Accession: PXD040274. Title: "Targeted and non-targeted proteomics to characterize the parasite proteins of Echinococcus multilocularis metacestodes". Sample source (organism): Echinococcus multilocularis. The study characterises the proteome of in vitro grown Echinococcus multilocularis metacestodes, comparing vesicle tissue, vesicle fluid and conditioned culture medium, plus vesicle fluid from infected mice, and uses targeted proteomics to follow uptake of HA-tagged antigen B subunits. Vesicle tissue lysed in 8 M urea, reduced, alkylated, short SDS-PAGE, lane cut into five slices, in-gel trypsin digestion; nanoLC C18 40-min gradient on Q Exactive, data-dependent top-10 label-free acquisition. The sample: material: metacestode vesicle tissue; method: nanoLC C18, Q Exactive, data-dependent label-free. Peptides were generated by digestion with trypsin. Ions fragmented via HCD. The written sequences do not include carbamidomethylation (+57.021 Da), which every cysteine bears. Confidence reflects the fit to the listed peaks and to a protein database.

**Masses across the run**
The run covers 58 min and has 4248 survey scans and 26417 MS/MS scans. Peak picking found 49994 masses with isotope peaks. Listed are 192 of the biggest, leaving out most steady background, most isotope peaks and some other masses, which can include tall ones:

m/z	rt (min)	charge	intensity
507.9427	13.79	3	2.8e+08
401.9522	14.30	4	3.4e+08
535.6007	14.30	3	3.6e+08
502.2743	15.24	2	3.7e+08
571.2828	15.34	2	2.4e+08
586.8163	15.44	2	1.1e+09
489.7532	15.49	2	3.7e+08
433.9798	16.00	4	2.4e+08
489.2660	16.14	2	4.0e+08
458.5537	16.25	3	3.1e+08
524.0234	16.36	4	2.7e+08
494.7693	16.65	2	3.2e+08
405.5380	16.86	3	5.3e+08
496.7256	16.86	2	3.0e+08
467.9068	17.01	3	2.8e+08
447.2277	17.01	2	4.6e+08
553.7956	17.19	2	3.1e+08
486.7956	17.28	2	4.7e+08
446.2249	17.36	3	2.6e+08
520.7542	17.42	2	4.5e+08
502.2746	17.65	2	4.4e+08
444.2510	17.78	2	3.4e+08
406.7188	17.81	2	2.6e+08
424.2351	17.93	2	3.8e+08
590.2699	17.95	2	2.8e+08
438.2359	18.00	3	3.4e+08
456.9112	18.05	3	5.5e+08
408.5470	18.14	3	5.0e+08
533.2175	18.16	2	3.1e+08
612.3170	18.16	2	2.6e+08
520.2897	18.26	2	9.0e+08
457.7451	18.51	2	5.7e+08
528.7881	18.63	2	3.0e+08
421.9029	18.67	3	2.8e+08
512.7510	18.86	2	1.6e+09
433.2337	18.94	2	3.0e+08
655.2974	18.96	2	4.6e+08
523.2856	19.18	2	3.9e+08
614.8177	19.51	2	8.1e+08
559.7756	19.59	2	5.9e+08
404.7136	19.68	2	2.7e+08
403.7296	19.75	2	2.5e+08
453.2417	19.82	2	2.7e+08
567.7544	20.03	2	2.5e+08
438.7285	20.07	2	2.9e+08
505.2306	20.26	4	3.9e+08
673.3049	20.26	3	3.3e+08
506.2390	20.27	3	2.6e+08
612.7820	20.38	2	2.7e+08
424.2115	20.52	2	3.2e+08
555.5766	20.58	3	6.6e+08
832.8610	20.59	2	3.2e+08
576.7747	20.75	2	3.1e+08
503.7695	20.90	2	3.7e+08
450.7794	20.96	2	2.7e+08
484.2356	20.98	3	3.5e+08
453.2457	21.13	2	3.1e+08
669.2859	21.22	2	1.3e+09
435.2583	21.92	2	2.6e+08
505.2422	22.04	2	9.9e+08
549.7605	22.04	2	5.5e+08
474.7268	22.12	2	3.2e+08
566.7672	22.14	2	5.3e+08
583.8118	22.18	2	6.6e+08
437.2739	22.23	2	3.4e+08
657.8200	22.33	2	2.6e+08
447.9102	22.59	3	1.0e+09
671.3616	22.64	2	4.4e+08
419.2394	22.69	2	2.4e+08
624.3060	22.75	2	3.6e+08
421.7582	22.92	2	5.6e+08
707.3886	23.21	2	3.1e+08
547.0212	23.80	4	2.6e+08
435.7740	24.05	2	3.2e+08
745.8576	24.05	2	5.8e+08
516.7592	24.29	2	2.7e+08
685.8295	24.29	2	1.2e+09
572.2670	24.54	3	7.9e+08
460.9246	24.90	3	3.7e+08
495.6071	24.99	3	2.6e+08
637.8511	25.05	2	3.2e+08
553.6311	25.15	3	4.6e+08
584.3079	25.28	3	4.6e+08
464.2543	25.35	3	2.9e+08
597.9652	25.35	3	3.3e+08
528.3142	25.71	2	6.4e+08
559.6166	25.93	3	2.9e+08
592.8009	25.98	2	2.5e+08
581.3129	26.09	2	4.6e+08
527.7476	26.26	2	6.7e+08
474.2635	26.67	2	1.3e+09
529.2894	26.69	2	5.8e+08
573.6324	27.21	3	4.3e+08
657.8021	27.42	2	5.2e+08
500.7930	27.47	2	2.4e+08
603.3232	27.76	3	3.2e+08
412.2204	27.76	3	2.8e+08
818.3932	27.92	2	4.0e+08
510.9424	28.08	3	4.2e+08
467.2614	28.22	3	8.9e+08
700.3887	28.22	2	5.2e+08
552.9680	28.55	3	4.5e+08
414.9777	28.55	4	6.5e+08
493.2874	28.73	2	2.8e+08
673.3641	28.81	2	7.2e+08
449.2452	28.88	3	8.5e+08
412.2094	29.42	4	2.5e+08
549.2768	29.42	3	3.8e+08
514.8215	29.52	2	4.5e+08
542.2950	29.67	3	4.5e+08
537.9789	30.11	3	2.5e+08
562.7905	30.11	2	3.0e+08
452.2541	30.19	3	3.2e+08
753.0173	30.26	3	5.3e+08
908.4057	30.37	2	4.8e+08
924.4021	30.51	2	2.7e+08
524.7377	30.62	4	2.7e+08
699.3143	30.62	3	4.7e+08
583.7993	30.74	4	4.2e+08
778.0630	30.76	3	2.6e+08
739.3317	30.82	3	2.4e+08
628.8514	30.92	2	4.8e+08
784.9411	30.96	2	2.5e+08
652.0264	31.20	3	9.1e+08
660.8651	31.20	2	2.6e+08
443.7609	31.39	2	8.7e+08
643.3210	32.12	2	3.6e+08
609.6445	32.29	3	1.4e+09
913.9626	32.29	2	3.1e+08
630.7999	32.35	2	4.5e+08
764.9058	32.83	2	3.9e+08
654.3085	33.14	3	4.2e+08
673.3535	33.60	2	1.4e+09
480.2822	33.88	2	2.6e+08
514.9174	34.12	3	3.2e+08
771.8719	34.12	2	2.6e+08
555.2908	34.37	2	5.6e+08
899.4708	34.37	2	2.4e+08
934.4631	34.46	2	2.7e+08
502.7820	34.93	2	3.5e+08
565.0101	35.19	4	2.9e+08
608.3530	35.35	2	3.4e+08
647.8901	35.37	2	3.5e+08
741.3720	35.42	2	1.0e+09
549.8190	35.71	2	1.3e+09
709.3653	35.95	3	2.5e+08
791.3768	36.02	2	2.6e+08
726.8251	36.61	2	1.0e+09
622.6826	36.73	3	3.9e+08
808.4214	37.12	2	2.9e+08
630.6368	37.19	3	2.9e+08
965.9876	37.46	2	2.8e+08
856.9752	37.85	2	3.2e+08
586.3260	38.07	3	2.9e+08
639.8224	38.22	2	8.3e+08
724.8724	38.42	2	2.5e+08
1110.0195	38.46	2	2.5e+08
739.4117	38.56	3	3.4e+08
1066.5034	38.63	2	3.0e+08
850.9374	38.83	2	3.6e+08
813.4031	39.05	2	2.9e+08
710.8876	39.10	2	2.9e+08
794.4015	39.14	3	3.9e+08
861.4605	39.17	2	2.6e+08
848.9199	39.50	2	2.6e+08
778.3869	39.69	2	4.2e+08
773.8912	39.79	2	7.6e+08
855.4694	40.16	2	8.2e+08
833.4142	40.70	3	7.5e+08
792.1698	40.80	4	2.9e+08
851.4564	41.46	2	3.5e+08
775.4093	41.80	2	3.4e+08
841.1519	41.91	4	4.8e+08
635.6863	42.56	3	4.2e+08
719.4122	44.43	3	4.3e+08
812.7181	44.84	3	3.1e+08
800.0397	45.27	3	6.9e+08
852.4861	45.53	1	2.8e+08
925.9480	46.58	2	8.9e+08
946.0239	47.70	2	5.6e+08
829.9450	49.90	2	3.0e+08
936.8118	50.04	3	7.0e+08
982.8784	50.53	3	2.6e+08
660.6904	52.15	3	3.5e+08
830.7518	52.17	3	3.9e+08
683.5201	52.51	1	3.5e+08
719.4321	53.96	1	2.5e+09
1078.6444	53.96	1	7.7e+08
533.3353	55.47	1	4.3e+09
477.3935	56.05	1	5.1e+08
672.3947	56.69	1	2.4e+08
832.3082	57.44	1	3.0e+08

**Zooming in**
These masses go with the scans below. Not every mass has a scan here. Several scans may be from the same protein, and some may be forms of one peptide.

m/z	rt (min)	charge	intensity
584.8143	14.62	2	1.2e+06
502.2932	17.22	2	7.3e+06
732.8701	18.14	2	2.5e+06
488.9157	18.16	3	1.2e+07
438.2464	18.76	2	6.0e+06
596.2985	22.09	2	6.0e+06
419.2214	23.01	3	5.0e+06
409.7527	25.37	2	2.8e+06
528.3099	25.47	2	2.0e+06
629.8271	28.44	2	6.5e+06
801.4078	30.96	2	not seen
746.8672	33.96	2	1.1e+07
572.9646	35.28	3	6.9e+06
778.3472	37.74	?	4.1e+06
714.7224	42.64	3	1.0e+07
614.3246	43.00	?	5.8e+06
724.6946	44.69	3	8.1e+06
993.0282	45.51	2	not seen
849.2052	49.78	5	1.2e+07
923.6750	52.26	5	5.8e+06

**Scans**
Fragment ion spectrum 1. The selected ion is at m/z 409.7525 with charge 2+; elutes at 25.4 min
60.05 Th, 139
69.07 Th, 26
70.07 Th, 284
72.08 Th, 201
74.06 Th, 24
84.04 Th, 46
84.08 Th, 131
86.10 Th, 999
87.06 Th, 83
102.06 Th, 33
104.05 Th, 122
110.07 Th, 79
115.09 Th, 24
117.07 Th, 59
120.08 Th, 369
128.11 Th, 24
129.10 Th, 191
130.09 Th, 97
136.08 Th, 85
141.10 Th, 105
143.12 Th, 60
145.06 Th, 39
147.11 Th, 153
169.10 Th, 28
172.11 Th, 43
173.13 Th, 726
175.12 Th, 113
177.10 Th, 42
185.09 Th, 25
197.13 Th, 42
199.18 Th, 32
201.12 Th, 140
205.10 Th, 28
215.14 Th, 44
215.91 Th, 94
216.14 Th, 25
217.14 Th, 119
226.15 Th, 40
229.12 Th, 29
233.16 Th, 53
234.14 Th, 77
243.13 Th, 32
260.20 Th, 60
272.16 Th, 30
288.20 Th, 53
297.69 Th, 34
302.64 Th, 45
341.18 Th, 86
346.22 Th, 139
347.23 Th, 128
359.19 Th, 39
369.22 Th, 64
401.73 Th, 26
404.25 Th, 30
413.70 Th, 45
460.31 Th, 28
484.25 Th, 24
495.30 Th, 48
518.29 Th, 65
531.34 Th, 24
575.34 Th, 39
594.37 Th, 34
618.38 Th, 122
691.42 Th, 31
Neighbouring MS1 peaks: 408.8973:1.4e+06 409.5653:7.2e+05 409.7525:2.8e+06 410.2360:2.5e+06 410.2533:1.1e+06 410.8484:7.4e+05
Peak assignments:
  147.11 y1
  260.20 y2
  347.23 y3
  460.31 y4
  618.38 y6
  201.12 b2
  359.19 b4
  129.10 y1-H2O
  130.09 y1-NH3
  341.18 b4-H2O
  60.05 a1
  173.13 a2
  84.08 immonium K-NH3
  86.10 immonium L/I
Leading candidate: SLSAISLK
Estimated probability: 0.99
Alternatives: none in contention
Protein: Vesicle-fusing ATPase (EmuJ_000338600, A0A068XVN1)

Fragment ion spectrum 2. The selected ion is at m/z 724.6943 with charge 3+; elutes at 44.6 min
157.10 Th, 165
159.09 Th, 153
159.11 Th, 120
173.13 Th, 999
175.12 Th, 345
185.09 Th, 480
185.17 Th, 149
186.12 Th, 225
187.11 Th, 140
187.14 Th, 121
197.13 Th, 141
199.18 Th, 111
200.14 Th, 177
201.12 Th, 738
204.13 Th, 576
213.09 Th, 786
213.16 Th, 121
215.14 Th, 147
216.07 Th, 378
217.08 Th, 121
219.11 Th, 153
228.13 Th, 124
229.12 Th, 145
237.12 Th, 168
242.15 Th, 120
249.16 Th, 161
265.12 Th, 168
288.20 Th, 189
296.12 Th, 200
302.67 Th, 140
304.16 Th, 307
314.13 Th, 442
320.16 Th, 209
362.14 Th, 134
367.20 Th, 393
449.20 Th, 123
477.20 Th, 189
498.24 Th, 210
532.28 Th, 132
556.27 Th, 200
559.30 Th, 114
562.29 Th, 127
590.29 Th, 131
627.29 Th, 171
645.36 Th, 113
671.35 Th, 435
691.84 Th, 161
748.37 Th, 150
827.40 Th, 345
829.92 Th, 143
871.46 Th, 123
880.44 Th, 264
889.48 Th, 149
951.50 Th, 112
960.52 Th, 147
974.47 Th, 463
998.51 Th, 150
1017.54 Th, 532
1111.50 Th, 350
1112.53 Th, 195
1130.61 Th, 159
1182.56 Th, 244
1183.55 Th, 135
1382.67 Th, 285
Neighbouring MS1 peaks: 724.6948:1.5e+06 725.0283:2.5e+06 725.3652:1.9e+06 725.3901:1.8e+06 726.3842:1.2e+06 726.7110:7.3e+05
Peak assignments:
  204.13 y2
  367.20 y3
  498.24 y4
  627.29 y5
  827.40 y7
  974.47 y8
  1111.50 y9
  556.27 y9²⁺
  1182.56 y10
  1382.67 y12
  691.84 y12²⁺
  829.92 y14²⁺
  880.44 y15²⁺
  201.12 b2
  186.12 y2-H2O
  187.11 y2-NH3
  173.13 a2
  296.12 PDT-H2O internal
  314.13 PDT internal
  477.20 PDTY internal
Leading candidate: ISPDTYLSLAHFTVEMYGK
Estimated probability: 0.99
Alternatives: none in contention
Protein: Vesicle-fusing ATPase (EmuJ_000338600, A0A068XVN1)
Another precursor seems to contribute: VGYLGAMLLLDER (2+), giving b2 157.10, y1 175.12, y2 304.16, b3 320.16, y4 532.28, y5 645.36, y7 889.48, y8 960.52, y9 1017.54

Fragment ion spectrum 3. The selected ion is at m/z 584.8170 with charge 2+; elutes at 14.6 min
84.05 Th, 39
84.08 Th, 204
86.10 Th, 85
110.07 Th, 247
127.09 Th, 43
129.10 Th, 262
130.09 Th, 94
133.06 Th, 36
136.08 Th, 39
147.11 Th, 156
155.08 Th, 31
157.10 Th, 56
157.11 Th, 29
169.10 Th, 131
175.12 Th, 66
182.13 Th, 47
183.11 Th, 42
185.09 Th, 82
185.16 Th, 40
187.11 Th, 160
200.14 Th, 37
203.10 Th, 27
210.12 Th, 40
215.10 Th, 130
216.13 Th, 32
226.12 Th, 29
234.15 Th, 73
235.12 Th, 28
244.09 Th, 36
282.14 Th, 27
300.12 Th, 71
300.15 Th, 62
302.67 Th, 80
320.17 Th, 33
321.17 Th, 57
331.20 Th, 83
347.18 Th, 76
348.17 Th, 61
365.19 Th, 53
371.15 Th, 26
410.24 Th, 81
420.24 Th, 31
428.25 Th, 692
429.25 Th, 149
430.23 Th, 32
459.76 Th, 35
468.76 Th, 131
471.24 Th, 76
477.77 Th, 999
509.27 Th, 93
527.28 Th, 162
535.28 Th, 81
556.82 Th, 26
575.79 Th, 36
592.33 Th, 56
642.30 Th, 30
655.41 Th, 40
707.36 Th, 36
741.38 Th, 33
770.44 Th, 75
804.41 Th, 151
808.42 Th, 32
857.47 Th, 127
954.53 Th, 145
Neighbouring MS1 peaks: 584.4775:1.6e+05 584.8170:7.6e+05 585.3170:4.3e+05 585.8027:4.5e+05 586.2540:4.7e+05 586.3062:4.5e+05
Peak assignments:
  147.11 y1
  234.15 y2
  331.20 y3
  428.25 y4
  655.41 y6
  770.44 y7
  857.47 y8
  954.53 y9
  477.77 y9²⁺
  535.28 y10²⁺
  215.10 b2
  642.30 b6
  741.38 b7
  129.10 y1-H2O
  130.09 y1-NH3
  216.13 y2-H2O
  410.24 y4-H2O
  420.24 y8-H2O²⁺
  468.76 y9-H2O²⁺
  187.11 a2
  157.10 PS-CO internal
  185.09 PS internal
  282.14 PPS internal
  300.12 DPS internal
  430.23 SDKV internal
  527.28 PSDKV internal
  84.08 immonium K-NH3
Leading candidate: VDPSDKVPPSK
Estimated probability: 0.99
Alternatives: none in contention
Protein: Vesicle-fusing ATPase (EmuJ_000338600, A0A068XVN1)

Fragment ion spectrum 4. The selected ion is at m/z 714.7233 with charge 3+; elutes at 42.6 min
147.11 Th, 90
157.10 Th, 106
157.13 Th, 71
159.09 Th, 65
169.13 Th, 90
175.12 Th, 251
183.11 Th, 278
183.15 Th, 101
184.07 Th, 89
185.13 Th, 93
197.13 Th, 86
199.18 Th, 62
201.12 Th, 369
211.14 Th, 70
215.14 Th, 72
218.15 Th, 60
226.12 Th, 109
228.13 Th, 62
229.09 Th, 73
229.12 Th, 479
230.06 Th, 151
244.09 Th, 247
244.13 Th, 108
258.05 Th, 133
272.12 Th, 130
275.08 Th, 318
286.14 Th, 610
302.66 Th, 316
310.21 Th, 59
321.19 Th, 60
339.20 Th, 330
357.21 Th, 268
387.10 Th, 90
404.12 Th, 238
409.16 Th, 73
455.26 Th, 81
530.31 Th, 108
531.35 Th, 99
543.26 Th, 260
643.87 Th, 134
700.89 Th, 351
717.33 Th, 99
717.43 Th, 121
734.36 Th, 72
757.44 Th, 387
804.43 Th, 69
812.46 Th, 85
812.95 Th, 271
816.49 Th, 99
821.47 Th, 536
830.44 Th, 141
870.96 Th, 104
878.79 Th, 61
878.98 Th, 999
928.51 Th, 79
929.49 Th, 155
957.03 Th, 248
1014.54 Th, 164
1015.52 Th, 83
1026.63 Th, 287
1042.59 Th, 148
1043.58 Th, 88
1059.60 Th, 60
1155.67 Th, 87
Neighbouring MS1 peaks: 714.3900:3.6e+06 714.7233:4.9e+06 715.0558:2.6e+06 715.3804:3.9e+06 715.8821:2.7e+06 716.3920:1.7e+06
Peak assignments:
  175.12 y1
  1059.60 y9
  530.31 y9²⁺
  643.87 y11²⁺
  700.89 y12²⁺
  757.44 y13²⁺
  821.47 y14²⁺
  878.98 y15²⁺
  928.51 y16²⁺
  957.03 y17²⁺
  1014.54 y18²⁺
  229.12 b2
  286.14 b3
  830.44 y7-NH3
  929.49 y8-NH3
  1042.59 y9-NH3
  1155.67 y10-NH3
  812.46 y14-H2O²⁺
  812.95 y14-NH3²⁺
  201.12 a2
  157.10 GV internal
  228.13 LN internal
  229.09 NN internal
  244.09 DQ internal
  272.12 DGV internal
  455.26 LNNI internal
Leading candidate: LDGVDQLNNILVIGMTNRR as its M+1 isotope
Estimated probability: 0.99
Alternatives: none in contention
Protein: Vesicle-fusing ATPase (EmuJ_000338600, A0A068XVN1)

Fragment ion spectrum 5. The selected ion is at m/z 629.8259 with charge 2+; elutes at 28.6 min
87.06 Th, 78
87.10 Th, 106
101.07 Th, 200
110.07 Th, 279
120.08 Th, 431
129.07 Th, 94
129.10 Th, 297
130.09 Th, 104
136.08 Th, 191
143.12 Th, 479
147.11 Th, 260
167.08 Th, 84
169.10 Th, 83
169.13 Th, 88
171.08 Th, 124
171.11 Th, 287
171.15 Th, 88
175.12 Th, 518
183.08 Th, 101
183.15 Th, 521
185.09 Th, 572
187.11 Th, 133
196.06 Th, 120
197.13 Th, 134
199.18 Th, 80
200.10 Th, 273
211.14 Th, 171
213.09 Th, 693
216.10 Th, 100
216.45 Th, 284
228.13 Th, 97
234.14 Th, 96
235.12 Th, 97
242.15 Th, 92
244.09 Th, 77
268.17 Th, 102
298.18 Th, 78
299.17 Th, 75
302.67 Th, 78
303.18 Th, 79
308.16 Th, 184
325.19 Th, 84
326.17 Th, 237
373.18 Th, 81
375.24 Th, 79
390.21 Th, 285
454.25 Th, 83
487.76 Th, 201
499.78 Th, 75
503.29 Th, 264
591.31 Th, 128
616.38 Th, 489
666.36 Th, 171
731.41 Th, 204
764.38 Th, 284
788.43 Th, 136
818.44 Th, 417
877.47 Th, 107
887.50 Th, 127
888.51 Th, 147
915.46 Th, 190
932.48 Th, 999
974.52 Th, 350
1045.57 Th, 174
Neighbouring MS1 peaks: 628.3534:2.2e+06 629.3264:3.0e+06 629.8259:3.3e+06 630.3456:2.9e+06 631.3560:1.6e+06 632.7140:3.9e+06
Peak assignments:
  175.12 y1
  303.18 y2
  390.21 y3
  503.29 y4
  616.38 y5
  731.41 y6
  818.44 y7
  932.48 y8
  1045.57 y9
  213.09 b2
  326.17 b3
  373.18 y3-NH3
  915.46 y8-NH3
  308.16 b3-H2O
  185.09 a2
  298.18 a3
  183.15 PI-CO internal
  211.14 PI internal
  216.10 SQ internal
  228.13 IN internal
  325.19 PIN internal
  87.06 immonium N
  101.07 immonium Q
Leading candidate: DPINSDILSQR as its M+1 isotope
Estimated probability: 0.99
Alternatives: none in contention
Protein: Vesicle-fusing ATPase (EmuJ_000338600, A0A068XVN1)

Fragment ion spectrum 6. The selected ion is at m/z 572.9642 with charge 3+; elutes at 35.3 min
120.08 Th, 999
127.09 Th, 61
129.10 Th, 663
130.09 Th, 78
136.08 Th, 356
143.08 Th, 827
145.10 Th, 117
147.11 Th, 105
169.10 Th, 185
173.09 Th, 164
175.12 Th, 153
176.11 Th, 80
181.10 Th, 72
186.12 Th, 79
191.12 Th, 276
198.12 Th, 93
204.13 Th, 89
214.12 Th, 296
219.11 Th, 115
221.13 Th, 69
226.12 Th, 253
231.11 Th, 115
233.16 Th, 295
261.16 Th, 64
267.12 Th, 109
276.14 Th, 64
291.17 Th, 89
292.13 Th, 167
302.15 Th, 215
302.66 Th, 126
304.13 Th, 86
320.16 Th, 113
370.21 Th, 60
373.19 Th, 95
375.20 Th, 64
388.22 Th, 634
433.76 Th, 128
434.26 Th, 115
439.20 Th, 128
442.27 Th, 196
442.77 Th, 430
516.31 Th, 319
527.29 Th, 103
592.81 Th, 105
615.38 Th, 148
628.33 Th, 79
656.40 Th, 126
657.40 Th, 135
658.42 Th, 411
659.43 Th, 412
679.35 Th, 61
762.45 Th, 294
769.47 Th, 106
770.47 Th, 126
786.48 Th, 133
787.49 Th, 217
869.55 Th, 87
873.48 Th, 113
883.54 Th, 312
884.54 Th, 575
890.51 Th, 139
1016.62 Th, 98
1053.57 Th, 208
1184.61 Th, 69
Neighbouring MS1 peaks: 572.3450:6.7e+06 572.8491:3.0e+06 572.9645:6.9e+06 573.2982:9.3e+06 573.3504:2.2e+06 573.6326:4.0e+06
Peak assignments:
  147.11 y1
  204.13 y2
  291.17 y3
  388.22 y4
  516.31 y5
  615.38 y6
  762.45 y7
  890.51 y8
  1053.57 y9
  527.29 y9²⁺
  1184.61 y10
  592.81 y10²⁺
  628.33 y11²⁺
  143.08 b2
  214.12 b3
  129.10 y1-H2O
  130.09 y1-NH3
  370.21 y4-H2O
  873.48 y8-NH3
  186.12 a3
  145.10 TA-CO internal
  173.09 TA internal
  191.12 AF-CO internal
  219.11 AF internal
  276.14 QF internal
  292.13 YQ internal
  302.15 AFT-H2O internal
  304.13 TAM internal
  320.16 AFT internal
  375.20 QFV internal
  439.20 YQF internal
  120.08 immonium F
  136.08 immonium Y
Leading candidate: AAAFTAMYQFVKPSGK
Estimated probability: 0.99
Alternatives: none in contention
Protein: Vesicle-fusing ATPase (EmuJ_000338600, A0A068XVN1)

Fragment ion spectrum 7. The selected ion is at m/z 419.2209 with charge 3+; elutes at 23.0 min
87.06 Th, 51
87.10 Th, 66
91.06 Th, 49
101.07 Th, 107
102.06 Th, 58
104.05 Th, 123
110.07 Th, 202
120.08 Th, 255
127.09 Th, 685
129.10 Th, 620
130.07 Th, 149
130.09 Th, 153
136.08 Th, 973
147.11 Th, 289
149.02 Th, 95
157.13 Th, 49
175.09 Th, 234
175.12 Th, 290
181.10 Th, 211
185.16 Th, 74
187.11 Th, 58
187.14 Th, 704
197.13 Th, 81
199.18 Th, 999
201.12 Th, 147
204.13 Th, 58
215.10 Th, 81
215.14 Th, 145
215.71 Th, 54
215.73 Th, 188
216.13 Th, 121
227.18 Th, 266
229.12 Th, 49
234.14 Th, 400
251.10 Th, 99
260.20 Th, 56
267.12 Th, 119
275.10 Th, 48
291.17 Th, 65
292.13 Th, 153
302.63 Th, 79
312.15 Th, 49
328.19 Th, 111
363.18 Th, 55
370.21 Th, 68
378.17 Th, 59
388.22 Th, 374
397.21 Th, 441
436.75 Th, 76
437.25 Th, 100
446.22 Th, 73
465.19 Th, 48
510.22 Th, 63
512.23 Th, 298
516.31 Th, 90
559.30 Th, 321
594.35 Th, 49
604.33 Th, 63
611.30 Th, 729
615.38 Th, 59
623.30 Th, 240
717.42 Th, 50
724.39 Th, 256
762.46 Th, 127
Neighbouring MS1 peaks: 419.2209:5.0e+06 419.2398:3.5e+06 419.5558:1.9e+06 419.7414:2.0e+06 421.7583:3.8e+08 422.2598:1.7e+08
Relative to scan 6, this peptide measures about 461.23 Da lighter. Shared peaks include scan 6's y1, y2, y3, y4, y5, y6 and y7.
Peak assignments:
  147.11 y1
  204.13 y2
  291.17 y3
  388.22 y4
  516.31 y5
  615.38 y6
  762.46 y7
  129.10 y1-H2O
  130.09 y1-NH3
  187.11 y2-NH3
  370.21 y4-H2O
  436.75 y8-H2O²⁺
  437.25 y8-NH3²⁺
  175.09 a2
  101.07 immonium Q
  104.05 immonium M
  120.08 immonium F
  136.08 immonium Y
Leading candidate: AMYQFVKPSGK
Estimated probability: 0.99
Alternatives: none in contention
Protein: Vesicle-fusing ATPase (EmuJ_000338600, A0A068XVN1)

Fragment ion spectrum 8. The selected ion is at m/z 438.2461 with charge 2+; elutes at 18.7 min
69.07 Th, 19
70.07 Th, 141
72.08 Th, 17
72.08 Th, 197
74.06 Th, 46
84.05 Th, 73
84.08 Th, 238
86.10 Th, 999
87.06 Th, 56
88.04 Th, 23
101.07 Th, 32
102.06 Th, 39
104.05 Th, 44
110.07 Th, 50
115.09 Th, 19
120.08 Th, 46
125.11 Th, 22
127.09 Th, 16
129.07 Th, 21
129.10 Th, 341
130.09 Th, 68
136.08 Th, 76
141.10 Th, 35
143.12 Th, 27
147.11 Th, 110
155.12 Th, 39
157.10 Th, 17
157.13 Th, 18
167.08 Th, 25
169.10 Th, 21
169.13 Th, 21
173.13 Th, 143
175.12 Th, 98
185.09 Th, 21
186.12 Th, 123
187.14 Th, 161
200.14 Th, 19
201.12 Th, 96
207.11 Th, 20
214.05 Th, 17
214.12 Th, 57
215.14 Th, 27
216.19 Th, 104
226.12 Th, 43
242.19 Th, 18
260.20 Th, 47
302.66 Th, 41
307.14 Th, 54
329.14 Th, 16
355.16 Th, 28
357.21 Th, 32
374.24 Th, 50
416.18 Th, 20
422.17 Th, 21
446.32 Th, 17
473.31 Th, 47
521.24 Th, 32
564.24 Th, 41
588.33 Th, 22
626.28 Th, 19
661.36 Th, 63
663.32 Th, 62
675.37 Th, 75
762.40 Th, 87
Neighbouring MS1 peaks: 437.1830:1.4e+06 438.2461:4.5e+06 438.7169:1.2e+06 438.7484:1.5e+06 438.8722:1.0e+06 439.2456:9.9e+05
Peak assignments:
  147.11 y1
  260.20 y2
  374.24 y3
  473.31 y4
  588.33 y5
  675.37 y6
  762.40 y7
  201.12 b2
  129.10 y1-H2O
  130.09 y1-NH3
  242.19 y2-H2O
  357.21 y3-NH3
  173.13 a2
  186.12 VN-CO internal
  214.12 VN internal
  329.14 DVN internal
  416.18 SDVN internal
  72.08 immonium V
  84.08 immonium K-NH3
  86.10 immonium L/I
  87.06 immonium N
  88.04 immonium D
Leading candidate: LSSDVNLK
Estimated probability: 0.99
Alternatives: none in contention
Protein: Vesicle-fusing ATPase (EmuJ_000338600, A0A068XVN1)

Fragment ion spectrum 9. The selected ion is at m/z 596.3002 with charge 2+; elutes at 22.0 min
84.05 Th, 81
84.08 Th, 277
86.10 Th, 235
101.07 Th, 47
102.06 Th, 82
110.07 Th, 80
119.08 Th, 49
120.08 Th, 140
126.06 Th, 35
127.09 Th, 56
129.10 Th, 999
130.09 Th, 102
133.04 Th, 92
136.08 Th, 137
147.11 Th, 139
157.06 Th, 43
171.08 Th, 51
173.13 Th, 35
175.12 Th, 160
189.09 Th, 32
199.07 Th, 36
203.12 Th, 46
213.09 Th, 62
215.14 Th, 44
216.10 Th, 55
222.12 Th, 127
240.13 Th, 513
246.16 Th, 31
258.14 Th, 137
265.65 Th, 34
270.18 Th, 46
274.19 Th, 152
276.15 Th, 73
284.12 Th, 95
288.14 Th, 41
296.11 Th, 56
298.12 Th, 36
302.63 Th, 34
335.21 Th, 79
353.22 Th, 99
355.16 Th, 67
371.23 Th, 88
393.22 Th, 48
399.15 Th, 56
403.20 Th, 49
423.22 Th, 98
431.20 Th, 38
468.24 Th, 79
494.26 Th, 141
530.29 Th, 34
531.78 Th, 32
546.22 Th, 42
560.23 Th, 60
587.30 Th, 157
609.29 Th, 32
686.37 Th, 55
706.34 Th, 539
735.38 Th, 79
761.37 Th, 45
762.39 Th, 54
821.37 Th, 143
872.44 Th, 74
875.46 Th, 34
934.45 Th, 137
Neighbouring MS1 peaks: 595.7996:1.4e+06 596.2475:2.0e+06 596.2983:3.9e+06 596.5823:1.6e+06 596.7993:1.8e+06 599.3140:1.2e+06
Peak assignments:
  147.11 y1
  276.15 y2
  423.22 y3
  494.26 y4
  609.29 y5
  706.34 y6
  821.37 y7
  934.45 y8
  531.78 y9²⁺
  258.14 b2
  371.23 b3
  129.10 y1-H2O
  130.09 y1-NH3
  240.13 b2-H2O
  353.22 b3-H2O
  468.24 b4-H2O
  102.06 a1
  213.09 DP internal
  284.12 PDA internal
  399.15 DPDA internal
  560.23 PDAFE internal
  84.05 immonium E-H2O
  84.08 immonium K-NH3
  86.10 immonium L/I
  120.08 immonium F
Leading candidate: EKIDPDAFEK
Estimated probability: 0.99
Alternatives: none in contention
Protein: Vesicle-fusing ATPase (EmuJ_000338600, A0A068XVN1)

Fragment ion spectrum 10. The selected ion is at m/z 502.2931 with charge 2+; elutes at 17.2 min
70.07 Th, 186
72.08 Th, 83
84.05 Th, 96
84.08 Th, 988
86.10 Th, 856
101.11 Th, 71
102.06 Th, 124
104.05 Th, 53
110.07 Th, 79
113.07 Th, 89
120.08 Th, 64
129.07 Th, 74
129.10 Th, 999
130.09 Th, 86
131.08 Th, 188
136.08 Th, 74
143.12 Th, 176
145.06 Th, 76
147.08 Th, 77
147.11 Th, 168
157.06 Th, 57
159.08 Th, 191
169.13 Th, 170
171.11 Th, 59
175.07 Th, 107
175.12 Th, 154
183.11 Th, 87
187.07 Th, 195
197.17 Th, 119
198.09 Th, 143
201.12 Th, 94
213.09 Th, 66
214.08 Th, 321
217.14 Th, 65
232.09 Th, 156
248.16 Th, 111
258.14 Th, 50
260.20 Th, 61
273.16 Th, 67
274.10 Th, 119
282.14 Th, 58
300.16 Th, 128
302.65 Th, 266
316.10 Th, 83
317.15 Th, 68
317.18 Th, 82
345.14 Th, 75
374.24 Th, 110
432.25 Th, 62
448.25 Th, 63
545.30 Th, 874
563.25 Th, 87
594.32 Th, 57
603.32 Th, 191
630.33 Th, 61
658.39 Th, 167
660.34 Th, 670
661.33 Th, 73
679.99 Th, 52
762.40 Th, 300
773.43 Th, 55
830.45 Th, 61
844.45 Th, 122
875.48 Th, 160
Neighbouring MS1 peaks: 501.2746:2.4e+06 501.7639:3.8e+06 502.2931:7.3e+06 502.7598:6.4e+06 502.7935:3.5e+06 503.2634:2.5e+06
Compared with scan 8, the neutral mass is about 128.09 Da heavier. Recurring here: that scan's y1, y2, y3 and y7.
Peak assignments:
  147.11 y1
  260.20 y2
  374.24 y3
  762.40 y7
  875.48 y8
  129.10 y1-H2O
  130.09 y1-NH3
  101.11 a1
  72.08 immonium V
  84.08 immonium K-NH3
  86.10 immonium L/I
Leading candidate: KLSSDVNLK
Estimated probability: 0.99
Alternatives: none in contention
Protein: Vesicle-fusing ATPase (EmuJ_000338600, A0A068XVN1)
Another precursor seems to contribute: SSGLGGGGGLSR (2+), giving b2 175.07, y1 175.12, b3 232.09, y7 603.32, y8 660.34, y9 773.43, y10 830.45

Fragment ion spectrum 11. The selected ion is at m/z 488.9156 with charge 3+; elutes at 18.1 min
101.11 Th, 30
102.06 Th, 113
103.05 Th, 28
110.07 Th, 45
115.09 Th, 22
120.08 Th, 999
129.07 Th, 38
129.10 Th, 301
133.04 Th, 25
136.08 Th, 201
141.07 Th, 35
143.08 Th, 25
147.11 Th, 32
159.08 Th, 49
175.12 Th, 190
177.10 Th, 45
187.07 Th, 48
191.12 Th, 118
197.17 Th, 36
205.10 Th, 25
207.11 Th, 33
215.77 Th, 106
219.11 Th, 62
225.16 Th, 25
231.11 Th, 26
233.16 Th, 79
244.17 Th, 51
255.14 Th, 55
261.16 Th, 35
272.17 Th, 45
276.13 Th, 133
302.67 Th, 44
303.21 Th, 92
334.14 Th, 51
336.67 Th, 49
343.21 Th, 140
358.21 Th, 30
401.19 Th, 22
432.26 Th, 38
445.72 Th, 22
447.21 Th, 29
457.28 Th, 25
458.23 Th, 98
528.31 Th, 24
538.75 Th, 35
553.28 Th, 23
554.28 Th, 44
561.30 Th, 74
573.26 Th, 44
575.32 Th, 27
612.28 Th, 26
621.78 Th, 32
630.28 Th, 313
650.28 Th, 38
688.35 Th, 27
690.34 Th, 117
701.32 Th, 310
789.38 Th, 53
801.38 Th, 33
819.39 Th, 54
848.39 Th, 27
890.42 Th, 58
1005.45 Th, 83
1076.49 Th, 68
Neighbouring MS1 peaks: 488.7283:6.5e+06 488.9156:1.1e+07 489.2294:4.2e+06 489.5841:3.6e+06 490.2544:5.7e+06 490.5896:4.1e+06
Peak assignments:
  175.12 y1
  303.21 y2
  432.26 y3
  561.30 y4
  690.34 y5
  819.39 y6
  890.42 y7
  445.72 y7²⁺
  1005.45 y8
  1076.49 y9
  538.75 y9²⁺
  612.28 y10²⁺
  575.32 b5
  336.67 y5-H2O²⁺
  801.38 y6-H2O
  401.19 y6-H2O²⁺
  225.16 b2-NH3
  573.26 b10-NH3²⁺
  101.11 a1
  159.08 AD-CO internal
  187.07 AD internal
  191.12 FA-CO internal
  219.11 FA internal
  233.16 LF-CO internal
  261.16 LF internal
  334.14 FAD internal
  102.06 immonium E
  120.08 immonium F
Leading candidate: KLFADAEEEEKR
Estimated probability: 0.99
Alternatives: none in contention
Protein: Vesicle-fusing ATPase (EmuJ_000338600, A0A068XVN1)

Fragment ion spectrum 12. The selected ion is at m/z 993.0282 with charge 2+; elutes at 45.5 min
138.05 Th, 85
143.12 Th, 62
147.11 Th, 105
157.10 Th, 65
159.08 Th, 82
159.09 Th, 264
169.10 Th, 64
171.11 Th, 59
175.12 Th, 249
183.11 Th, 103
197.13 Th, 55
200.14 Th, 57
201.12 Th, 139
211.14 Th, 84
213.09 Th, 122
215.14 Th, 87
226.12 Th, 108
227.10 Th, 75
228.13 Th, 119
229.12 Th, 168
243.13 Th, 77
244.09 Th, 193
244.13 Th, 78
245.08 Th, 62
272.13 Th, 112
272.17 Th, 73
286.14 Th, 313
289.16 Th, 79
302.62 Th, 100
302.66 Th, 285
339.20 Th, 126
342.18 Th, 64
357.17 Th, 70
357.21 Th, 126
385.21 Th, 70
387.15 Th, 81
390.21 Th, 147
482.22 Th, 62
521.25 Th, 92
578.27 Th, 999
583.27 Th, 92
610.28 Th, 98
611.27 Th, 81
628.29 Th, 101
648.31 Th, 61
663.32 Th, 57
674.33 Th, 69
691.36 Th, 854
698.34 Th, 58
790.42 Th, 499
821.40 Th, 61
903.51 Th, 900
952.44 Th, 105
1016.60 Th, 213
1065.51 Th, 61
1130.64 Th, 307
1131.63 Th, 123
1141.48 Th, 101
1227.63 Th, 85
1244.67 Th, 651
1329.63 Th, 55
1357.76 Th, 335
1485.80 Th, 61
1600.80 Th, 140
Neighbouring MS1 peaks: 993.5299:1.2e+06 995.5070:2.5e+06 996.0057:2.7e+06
Peak assignments:
  175.12 y1
  289.16 y2
  390.21 y3
  521.25 y4
  578.27 y5
  691.36 y6
  790.42 y7
  903.51 y8
  1016.60 y9
  1130.64 y10
  1244.67 y11
  1357.76 y12
  1485.80 y13
  229.12 b2
  286.14 b3
  385.21 b4
  628.29 b6
  674.33 y6-NH3
  1227.63 y11-NH3
  482.22 b5-H2O
  610.28 b6-H2O
  611.27 b6-NH3
  952.44 b9-NH3
  1065.51 b10-NH3
  201.12 a2
  357.21 a4
  143.12 IG-CO internal
  157.10 GV internal
  171.11 IG internal
  200.14 LN-CO internal
  228.13 LN internal
  244.09 DQ internal
  272.13 DGV internal
  342.18 LNN internal
  387.15 DGVD internal
Leading candidate: LDGVDQLNNILVIGMTNR
Estimated probability: 0.99
Alternatives: none in contention
Protein: Vesicle-fusing ATPase (EmuJ_000338600, A0A068XVN1)

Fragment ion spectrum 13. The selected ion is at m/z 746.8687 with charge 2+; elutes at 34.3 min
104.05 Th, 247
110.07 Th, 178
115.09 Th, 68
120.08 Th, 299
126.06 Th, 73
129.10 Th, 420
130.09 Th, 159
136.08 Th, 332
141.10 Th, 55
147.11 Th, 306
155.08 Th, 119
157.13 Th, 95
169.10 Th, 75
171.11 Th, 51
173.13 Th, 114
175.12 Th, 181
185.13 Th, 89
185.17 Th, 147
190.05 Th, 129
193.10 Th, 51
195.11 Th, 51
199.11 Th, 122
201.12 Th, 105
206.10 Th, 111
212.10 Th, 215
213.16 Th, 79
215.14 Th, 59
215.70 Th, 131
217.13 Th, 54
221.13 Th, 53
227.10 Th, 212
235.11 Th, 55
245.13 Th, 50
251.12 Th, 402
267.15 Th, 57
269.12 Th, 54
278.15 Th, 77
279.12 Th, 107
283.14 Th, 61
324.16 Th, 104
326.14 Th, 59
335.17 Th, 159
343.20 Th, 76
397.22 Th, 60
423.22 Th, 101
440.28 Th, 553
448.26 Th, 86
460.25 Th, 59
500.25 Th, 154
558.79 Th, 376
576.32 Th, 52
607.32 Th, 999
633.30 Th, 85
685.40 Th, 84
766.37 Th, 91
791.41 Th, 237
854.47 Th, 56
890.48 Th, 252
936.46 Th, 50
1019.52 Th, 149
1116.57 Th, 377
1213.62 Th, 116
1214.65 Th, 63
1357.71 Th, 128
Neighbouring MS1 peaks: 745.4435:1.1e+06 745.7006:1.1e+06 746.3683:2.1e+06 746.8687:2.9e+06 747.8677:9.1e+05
Peak assignments:
  147.11 y1
  278.15 y2
  335.17 y3
  448.26 y4
  576.32 y5
  791.41 y7
  890.48 y8
  1019.52 y9
  1116.57 y10
  558.79 y10²⁺
  1213.62 y11
  607.32 y11²⁺
  279.12 b2
  129.10 y1-H2O
  130.09 y1-NH3
  251.12 a2
  171.11 LG internal
  195.11 PP internal
  199.11 PE-CO internal
  217.13 FP-CO internal
  227.10 PE internal
  245.13 FP internal
  324.16 PPE internal
  423.22 PPEV internal
  104.05 immonium M
  120.08 immonium F
Leading candidate: MFPPEVSQQLGMK as its M+1 isotope
Estimated probability: 0.99
Alternatives: none in contention
Protein: Vesicle-fusing ATPase (EmuJ_000338600, A0A068XVN1)

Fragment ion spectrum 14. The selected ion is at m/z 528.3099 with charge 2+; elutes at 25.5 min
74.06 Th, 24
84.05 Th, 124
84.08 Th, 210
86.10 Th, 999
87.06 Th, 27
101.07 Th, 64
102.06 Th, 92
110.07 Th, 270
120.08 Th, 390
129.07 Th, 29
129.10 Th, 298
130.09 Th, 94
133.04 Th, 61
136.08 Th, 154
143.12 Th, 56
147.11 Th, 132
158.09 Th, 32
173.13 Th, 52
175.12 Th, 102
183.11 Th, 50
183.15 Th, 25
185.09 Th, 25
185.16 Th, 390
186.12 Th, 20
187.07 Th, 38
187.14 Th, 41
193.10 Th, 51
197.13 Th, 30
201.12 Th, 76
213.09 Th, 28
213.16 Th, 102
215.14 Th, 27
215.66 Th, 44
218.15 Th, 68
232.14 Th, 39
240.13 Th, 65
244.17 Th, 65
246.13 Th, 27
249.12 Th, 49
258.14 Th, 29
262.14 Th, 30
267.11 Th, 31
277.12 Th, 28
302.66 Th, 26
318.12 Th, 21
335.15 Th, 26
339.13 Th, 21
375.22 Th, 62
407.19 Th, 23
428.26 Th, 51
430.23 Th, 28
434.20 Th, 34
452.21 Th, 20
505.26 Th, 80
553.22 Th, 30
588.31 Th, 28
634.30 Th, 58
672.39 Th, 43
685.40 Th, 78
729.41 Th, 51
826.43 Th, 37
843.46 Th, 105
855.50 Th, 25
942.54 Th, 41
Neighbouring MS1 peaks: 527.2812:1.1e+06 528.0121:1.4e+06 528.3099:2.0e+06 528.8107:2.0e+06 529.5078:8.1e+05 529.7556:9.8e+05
Peak assignments:
  147.11 y1
  262.14 y2
  375.22 y3
  672.39 y6
  729.41 y7
  843.46 y8
  213.16 b2
  129.10 y1-H2O
  130.09 y1-NH3
  826.43 y8-NH3
  185.16 a2
  84.08 immonium K-NH3
  86.10 immonium L/I
  87.06 immonium N
Leading candidate: IVNGPSILDK
Estimated probability: 0.99
Alternatives: none in contention
Protein: Vesicle-fusing ATPase (EmuJ_000338600, A0A068XVN1)
Another precursor seems to contribute: ISGIGTVPVGR (2+), giving y1 175.12, b2 201.12, y2 232.14, b3 258.14, y4 428.26, y7 685.40, y9 855.50, y10 942.54

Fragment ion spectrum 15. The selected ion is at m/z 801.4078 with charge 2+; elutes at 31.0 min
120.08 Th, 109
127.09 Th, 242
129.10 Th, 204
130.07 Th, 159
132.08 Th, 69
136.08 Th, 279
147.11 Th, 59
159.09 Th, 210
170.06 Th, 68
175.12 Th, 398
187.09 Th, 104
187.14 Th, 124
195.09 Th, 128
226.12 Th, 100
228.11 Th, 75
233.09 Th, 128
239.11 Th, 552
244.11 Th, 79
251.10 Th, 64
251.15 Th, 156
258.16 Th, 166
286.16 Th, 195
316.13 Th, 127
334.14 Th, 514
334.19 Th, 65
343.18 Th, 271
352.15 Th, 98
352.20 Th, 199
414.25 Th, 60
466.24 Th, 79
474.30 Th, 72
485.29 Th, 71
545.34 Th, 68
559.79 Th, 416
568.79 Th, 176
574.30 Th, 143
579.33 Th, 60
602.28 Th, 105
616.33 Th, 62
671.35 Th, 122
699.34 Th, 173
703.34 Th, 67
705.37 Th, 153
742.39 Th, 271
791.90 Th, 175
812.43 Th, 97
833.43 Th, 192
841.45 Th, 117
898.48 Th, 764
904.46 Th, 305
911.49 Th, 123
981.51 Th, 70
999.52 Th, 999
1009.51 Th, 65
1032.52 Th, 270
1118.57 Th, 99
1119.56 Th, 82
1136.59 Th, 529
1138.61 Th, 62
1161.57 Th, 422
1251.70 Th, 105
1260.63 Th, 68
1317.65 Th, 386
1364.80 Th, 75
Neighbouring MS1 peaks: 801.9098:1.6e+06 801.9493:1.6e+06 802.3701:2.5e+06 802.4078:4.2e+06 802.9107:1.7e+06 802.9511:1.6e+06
Peak assignments:
  175.12 y1
  671.35 y5
  742.39 y6
  841.45 y7
  898.48 y8
  999.52 y9
  1136.59 y10
  568.79 y10²⁺
  251.10 b2
  352.15 b3
  703.34 b6
  981.51 y9-H2O
  1118.57 y10-H2O
  1119.56 y10-NH3
  559.79 y10-H2O²⁺
  616.33 y11-H2O²⁺
  233.09 b2-H2O
  334.14 b3-H2O
  791.90 p-H2O²⁺
  239.11 HT internal
  251.15 LH internal
  334.19 TLH-H2O internal
  352.20 TLH internal
  120.08 immonium F
  136.08 immonium Y
Leading candidate: YSTLHTGVASYVFR as its M+1 isotope
Estimated probability: 0.99
Alternatives: none in contention
Protein: Vesicle-fusing ATPase (EmuJ_000338600, A0A068XVN1)

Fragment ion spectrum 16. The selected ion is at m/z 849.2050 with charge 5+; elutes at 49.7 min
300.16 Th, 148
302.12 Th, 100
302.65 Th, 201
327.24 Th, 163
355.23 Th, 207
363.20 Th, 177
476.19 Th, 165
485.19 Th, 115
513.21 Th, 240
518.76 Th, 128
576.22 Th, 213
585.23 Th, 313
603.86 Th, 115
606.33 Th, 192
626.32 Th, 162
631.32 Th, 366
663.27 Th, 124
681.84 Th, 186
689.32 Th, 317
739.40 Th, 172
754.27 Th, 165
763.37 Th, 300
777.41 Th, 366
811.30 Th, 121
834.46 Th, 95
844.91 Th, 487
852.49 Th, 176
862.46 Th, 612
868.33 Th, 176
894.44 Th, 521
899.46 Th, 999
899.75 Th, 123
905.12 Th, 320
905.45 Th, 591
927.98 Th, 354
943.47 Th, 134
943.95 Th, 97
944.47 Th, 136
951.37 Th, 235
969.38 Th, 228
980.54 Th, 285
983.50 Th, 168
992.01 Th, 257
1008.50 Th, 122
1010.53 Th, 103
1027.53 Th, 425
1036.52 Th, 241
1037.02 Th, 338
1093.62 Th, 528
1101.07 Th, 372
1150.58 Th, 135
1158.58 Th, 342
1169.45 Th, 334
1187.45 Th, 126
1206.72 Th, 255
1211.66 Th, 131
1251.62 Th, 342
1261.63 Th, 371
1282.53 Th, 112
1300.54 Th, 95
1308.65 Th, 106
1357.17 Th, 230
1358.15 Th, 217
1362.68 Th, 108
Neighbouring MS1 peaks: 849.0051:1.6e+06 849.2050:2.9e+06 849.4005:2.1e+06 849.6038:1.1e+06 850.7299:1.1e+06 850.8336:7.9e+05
Peak assignments:
  1211.66 y9
  606.33 y9²⁺
  777.41 y13²⁺
  862.46 y15²⁺
  927.98 y16²⁺
  992.01 y17²⁺
  1027.53 y18²⁺
  1101.07 y19²⁺
  1158.58 y20²⁺
  1251.62 y21²⁺
  1308.65 y22²⁺
  1357.17 y23²⁺
  905.12 y23³⁺
  811.30 b10
  868.33 b11
  969.38 b12
  485.19 b12²⁺
  1187.45 b14
  1300.54 b15
  983.50 y17-NH3²⁺
  951.37 b12-H2O
  476.19 b12-H2O²⁺
  1169.45 b14-H2O
  585.23 b14-H2O²⁺
  1282.53 b15-H2O
  513.21 PNWD internal
  905.45 y23³⁺+i
Leading candidate: AMHGDGGGAGGTMSIINPNWDFAQMGIGGLDKEFSEIFRR as its M+2 isotope
Estimated probability: 0.85
Alternatives: none in contention
Protein: Vesicle-fusing ATPase (EmuJ_000338600, A0A068XVN1)

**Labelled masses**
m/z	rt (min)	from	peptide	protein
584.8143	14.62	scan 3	VDPSDKVPPSK	Vesicle-fusing ATPase (A0A068XVN1)
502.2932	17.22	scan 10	KLSSDVNLK	Vesicle-fusing ATPase (A0A068XVN1)
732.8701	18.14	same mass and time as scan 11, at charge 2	KLFADAEEEEKR	Vesicle-fusing ATPase (A0A068XVN1)
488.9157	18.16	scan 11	KLFADAEEEEKR	Vesicle-fusing ATPase (A0A068XVN1)
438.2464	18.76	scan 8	LSSDVNLK	Vesicle-fusing ATPase (A0A068XVN1)
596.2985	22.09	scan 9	EKIDPDAFEK	Vesicle-fusing ATPase (A0A068XVN1)
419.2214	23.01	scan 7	AMYQFVKPSGK	Vesicle-fusing ATPase (A0A068XVN1)
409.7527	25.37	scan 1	SLSAISLK	Vesicle-fusing ATPase (A0A068XVN1)
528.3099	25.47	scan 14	IVNGPSILDK	Vesicle-fusing ATPase (A0A068XVN1)
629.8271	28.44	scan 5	DPINSDILSQR as its M+1 isotope	Vesicle-fusing ATPase (A0A068XVN1)
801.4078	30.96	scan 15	YSTLHTGVASYVFR as its M+1 isotope	Vesicle-fusing ATPase (A0A068XVN1)
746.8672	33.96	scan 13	MFPPEVSQQLGMK as its M+1 isotope	Vesicle-fusing ATPase (A0A068XVN1)
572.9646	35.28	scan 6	AAAFTAMYQFVKPSGK	Vesicle-fusing ATPase (A0A068XVN1)
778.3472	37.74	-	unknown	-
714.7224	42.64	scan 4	LDGVDQLNNILVIGMTNRR as its M+1 isotope	Vesicle-fusing ATPase (A0A068XVN1)
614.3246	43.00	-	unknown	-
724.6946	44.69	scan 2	ISPDTYLSLAHFTVEMYGK	Vesicle-fusing ATPase (A0A068XVN1)
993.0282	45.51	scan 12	LDGVDQLNNILVIGMTNR	Vesicle-fusing ATPase (A0A068XVN1)
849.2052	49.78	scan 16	AMHGDGGGAGGTMSIINPNWDFAQMGIGGLDKEFSEIFRR as its M+2 isotope	Vesicle-fusing ATPase (A0A068XVN1)
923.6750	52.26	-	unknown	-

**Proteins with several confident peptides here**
- Scans 1, 2, 3, 4, 5, 6, 7, 8, 9, 10, 11, 12, 13, 14, 15 and 16: 16 peptides of Vesicle-fusing ATPase (EmuJ_000338600, A0A068XVN1). These scans cover residues 20-44, 70-88, 94-104, 135-142, 175-214, 220-232, 265-274, 285-296, 339-357, 400-408 and 428-453 of its 737 residues.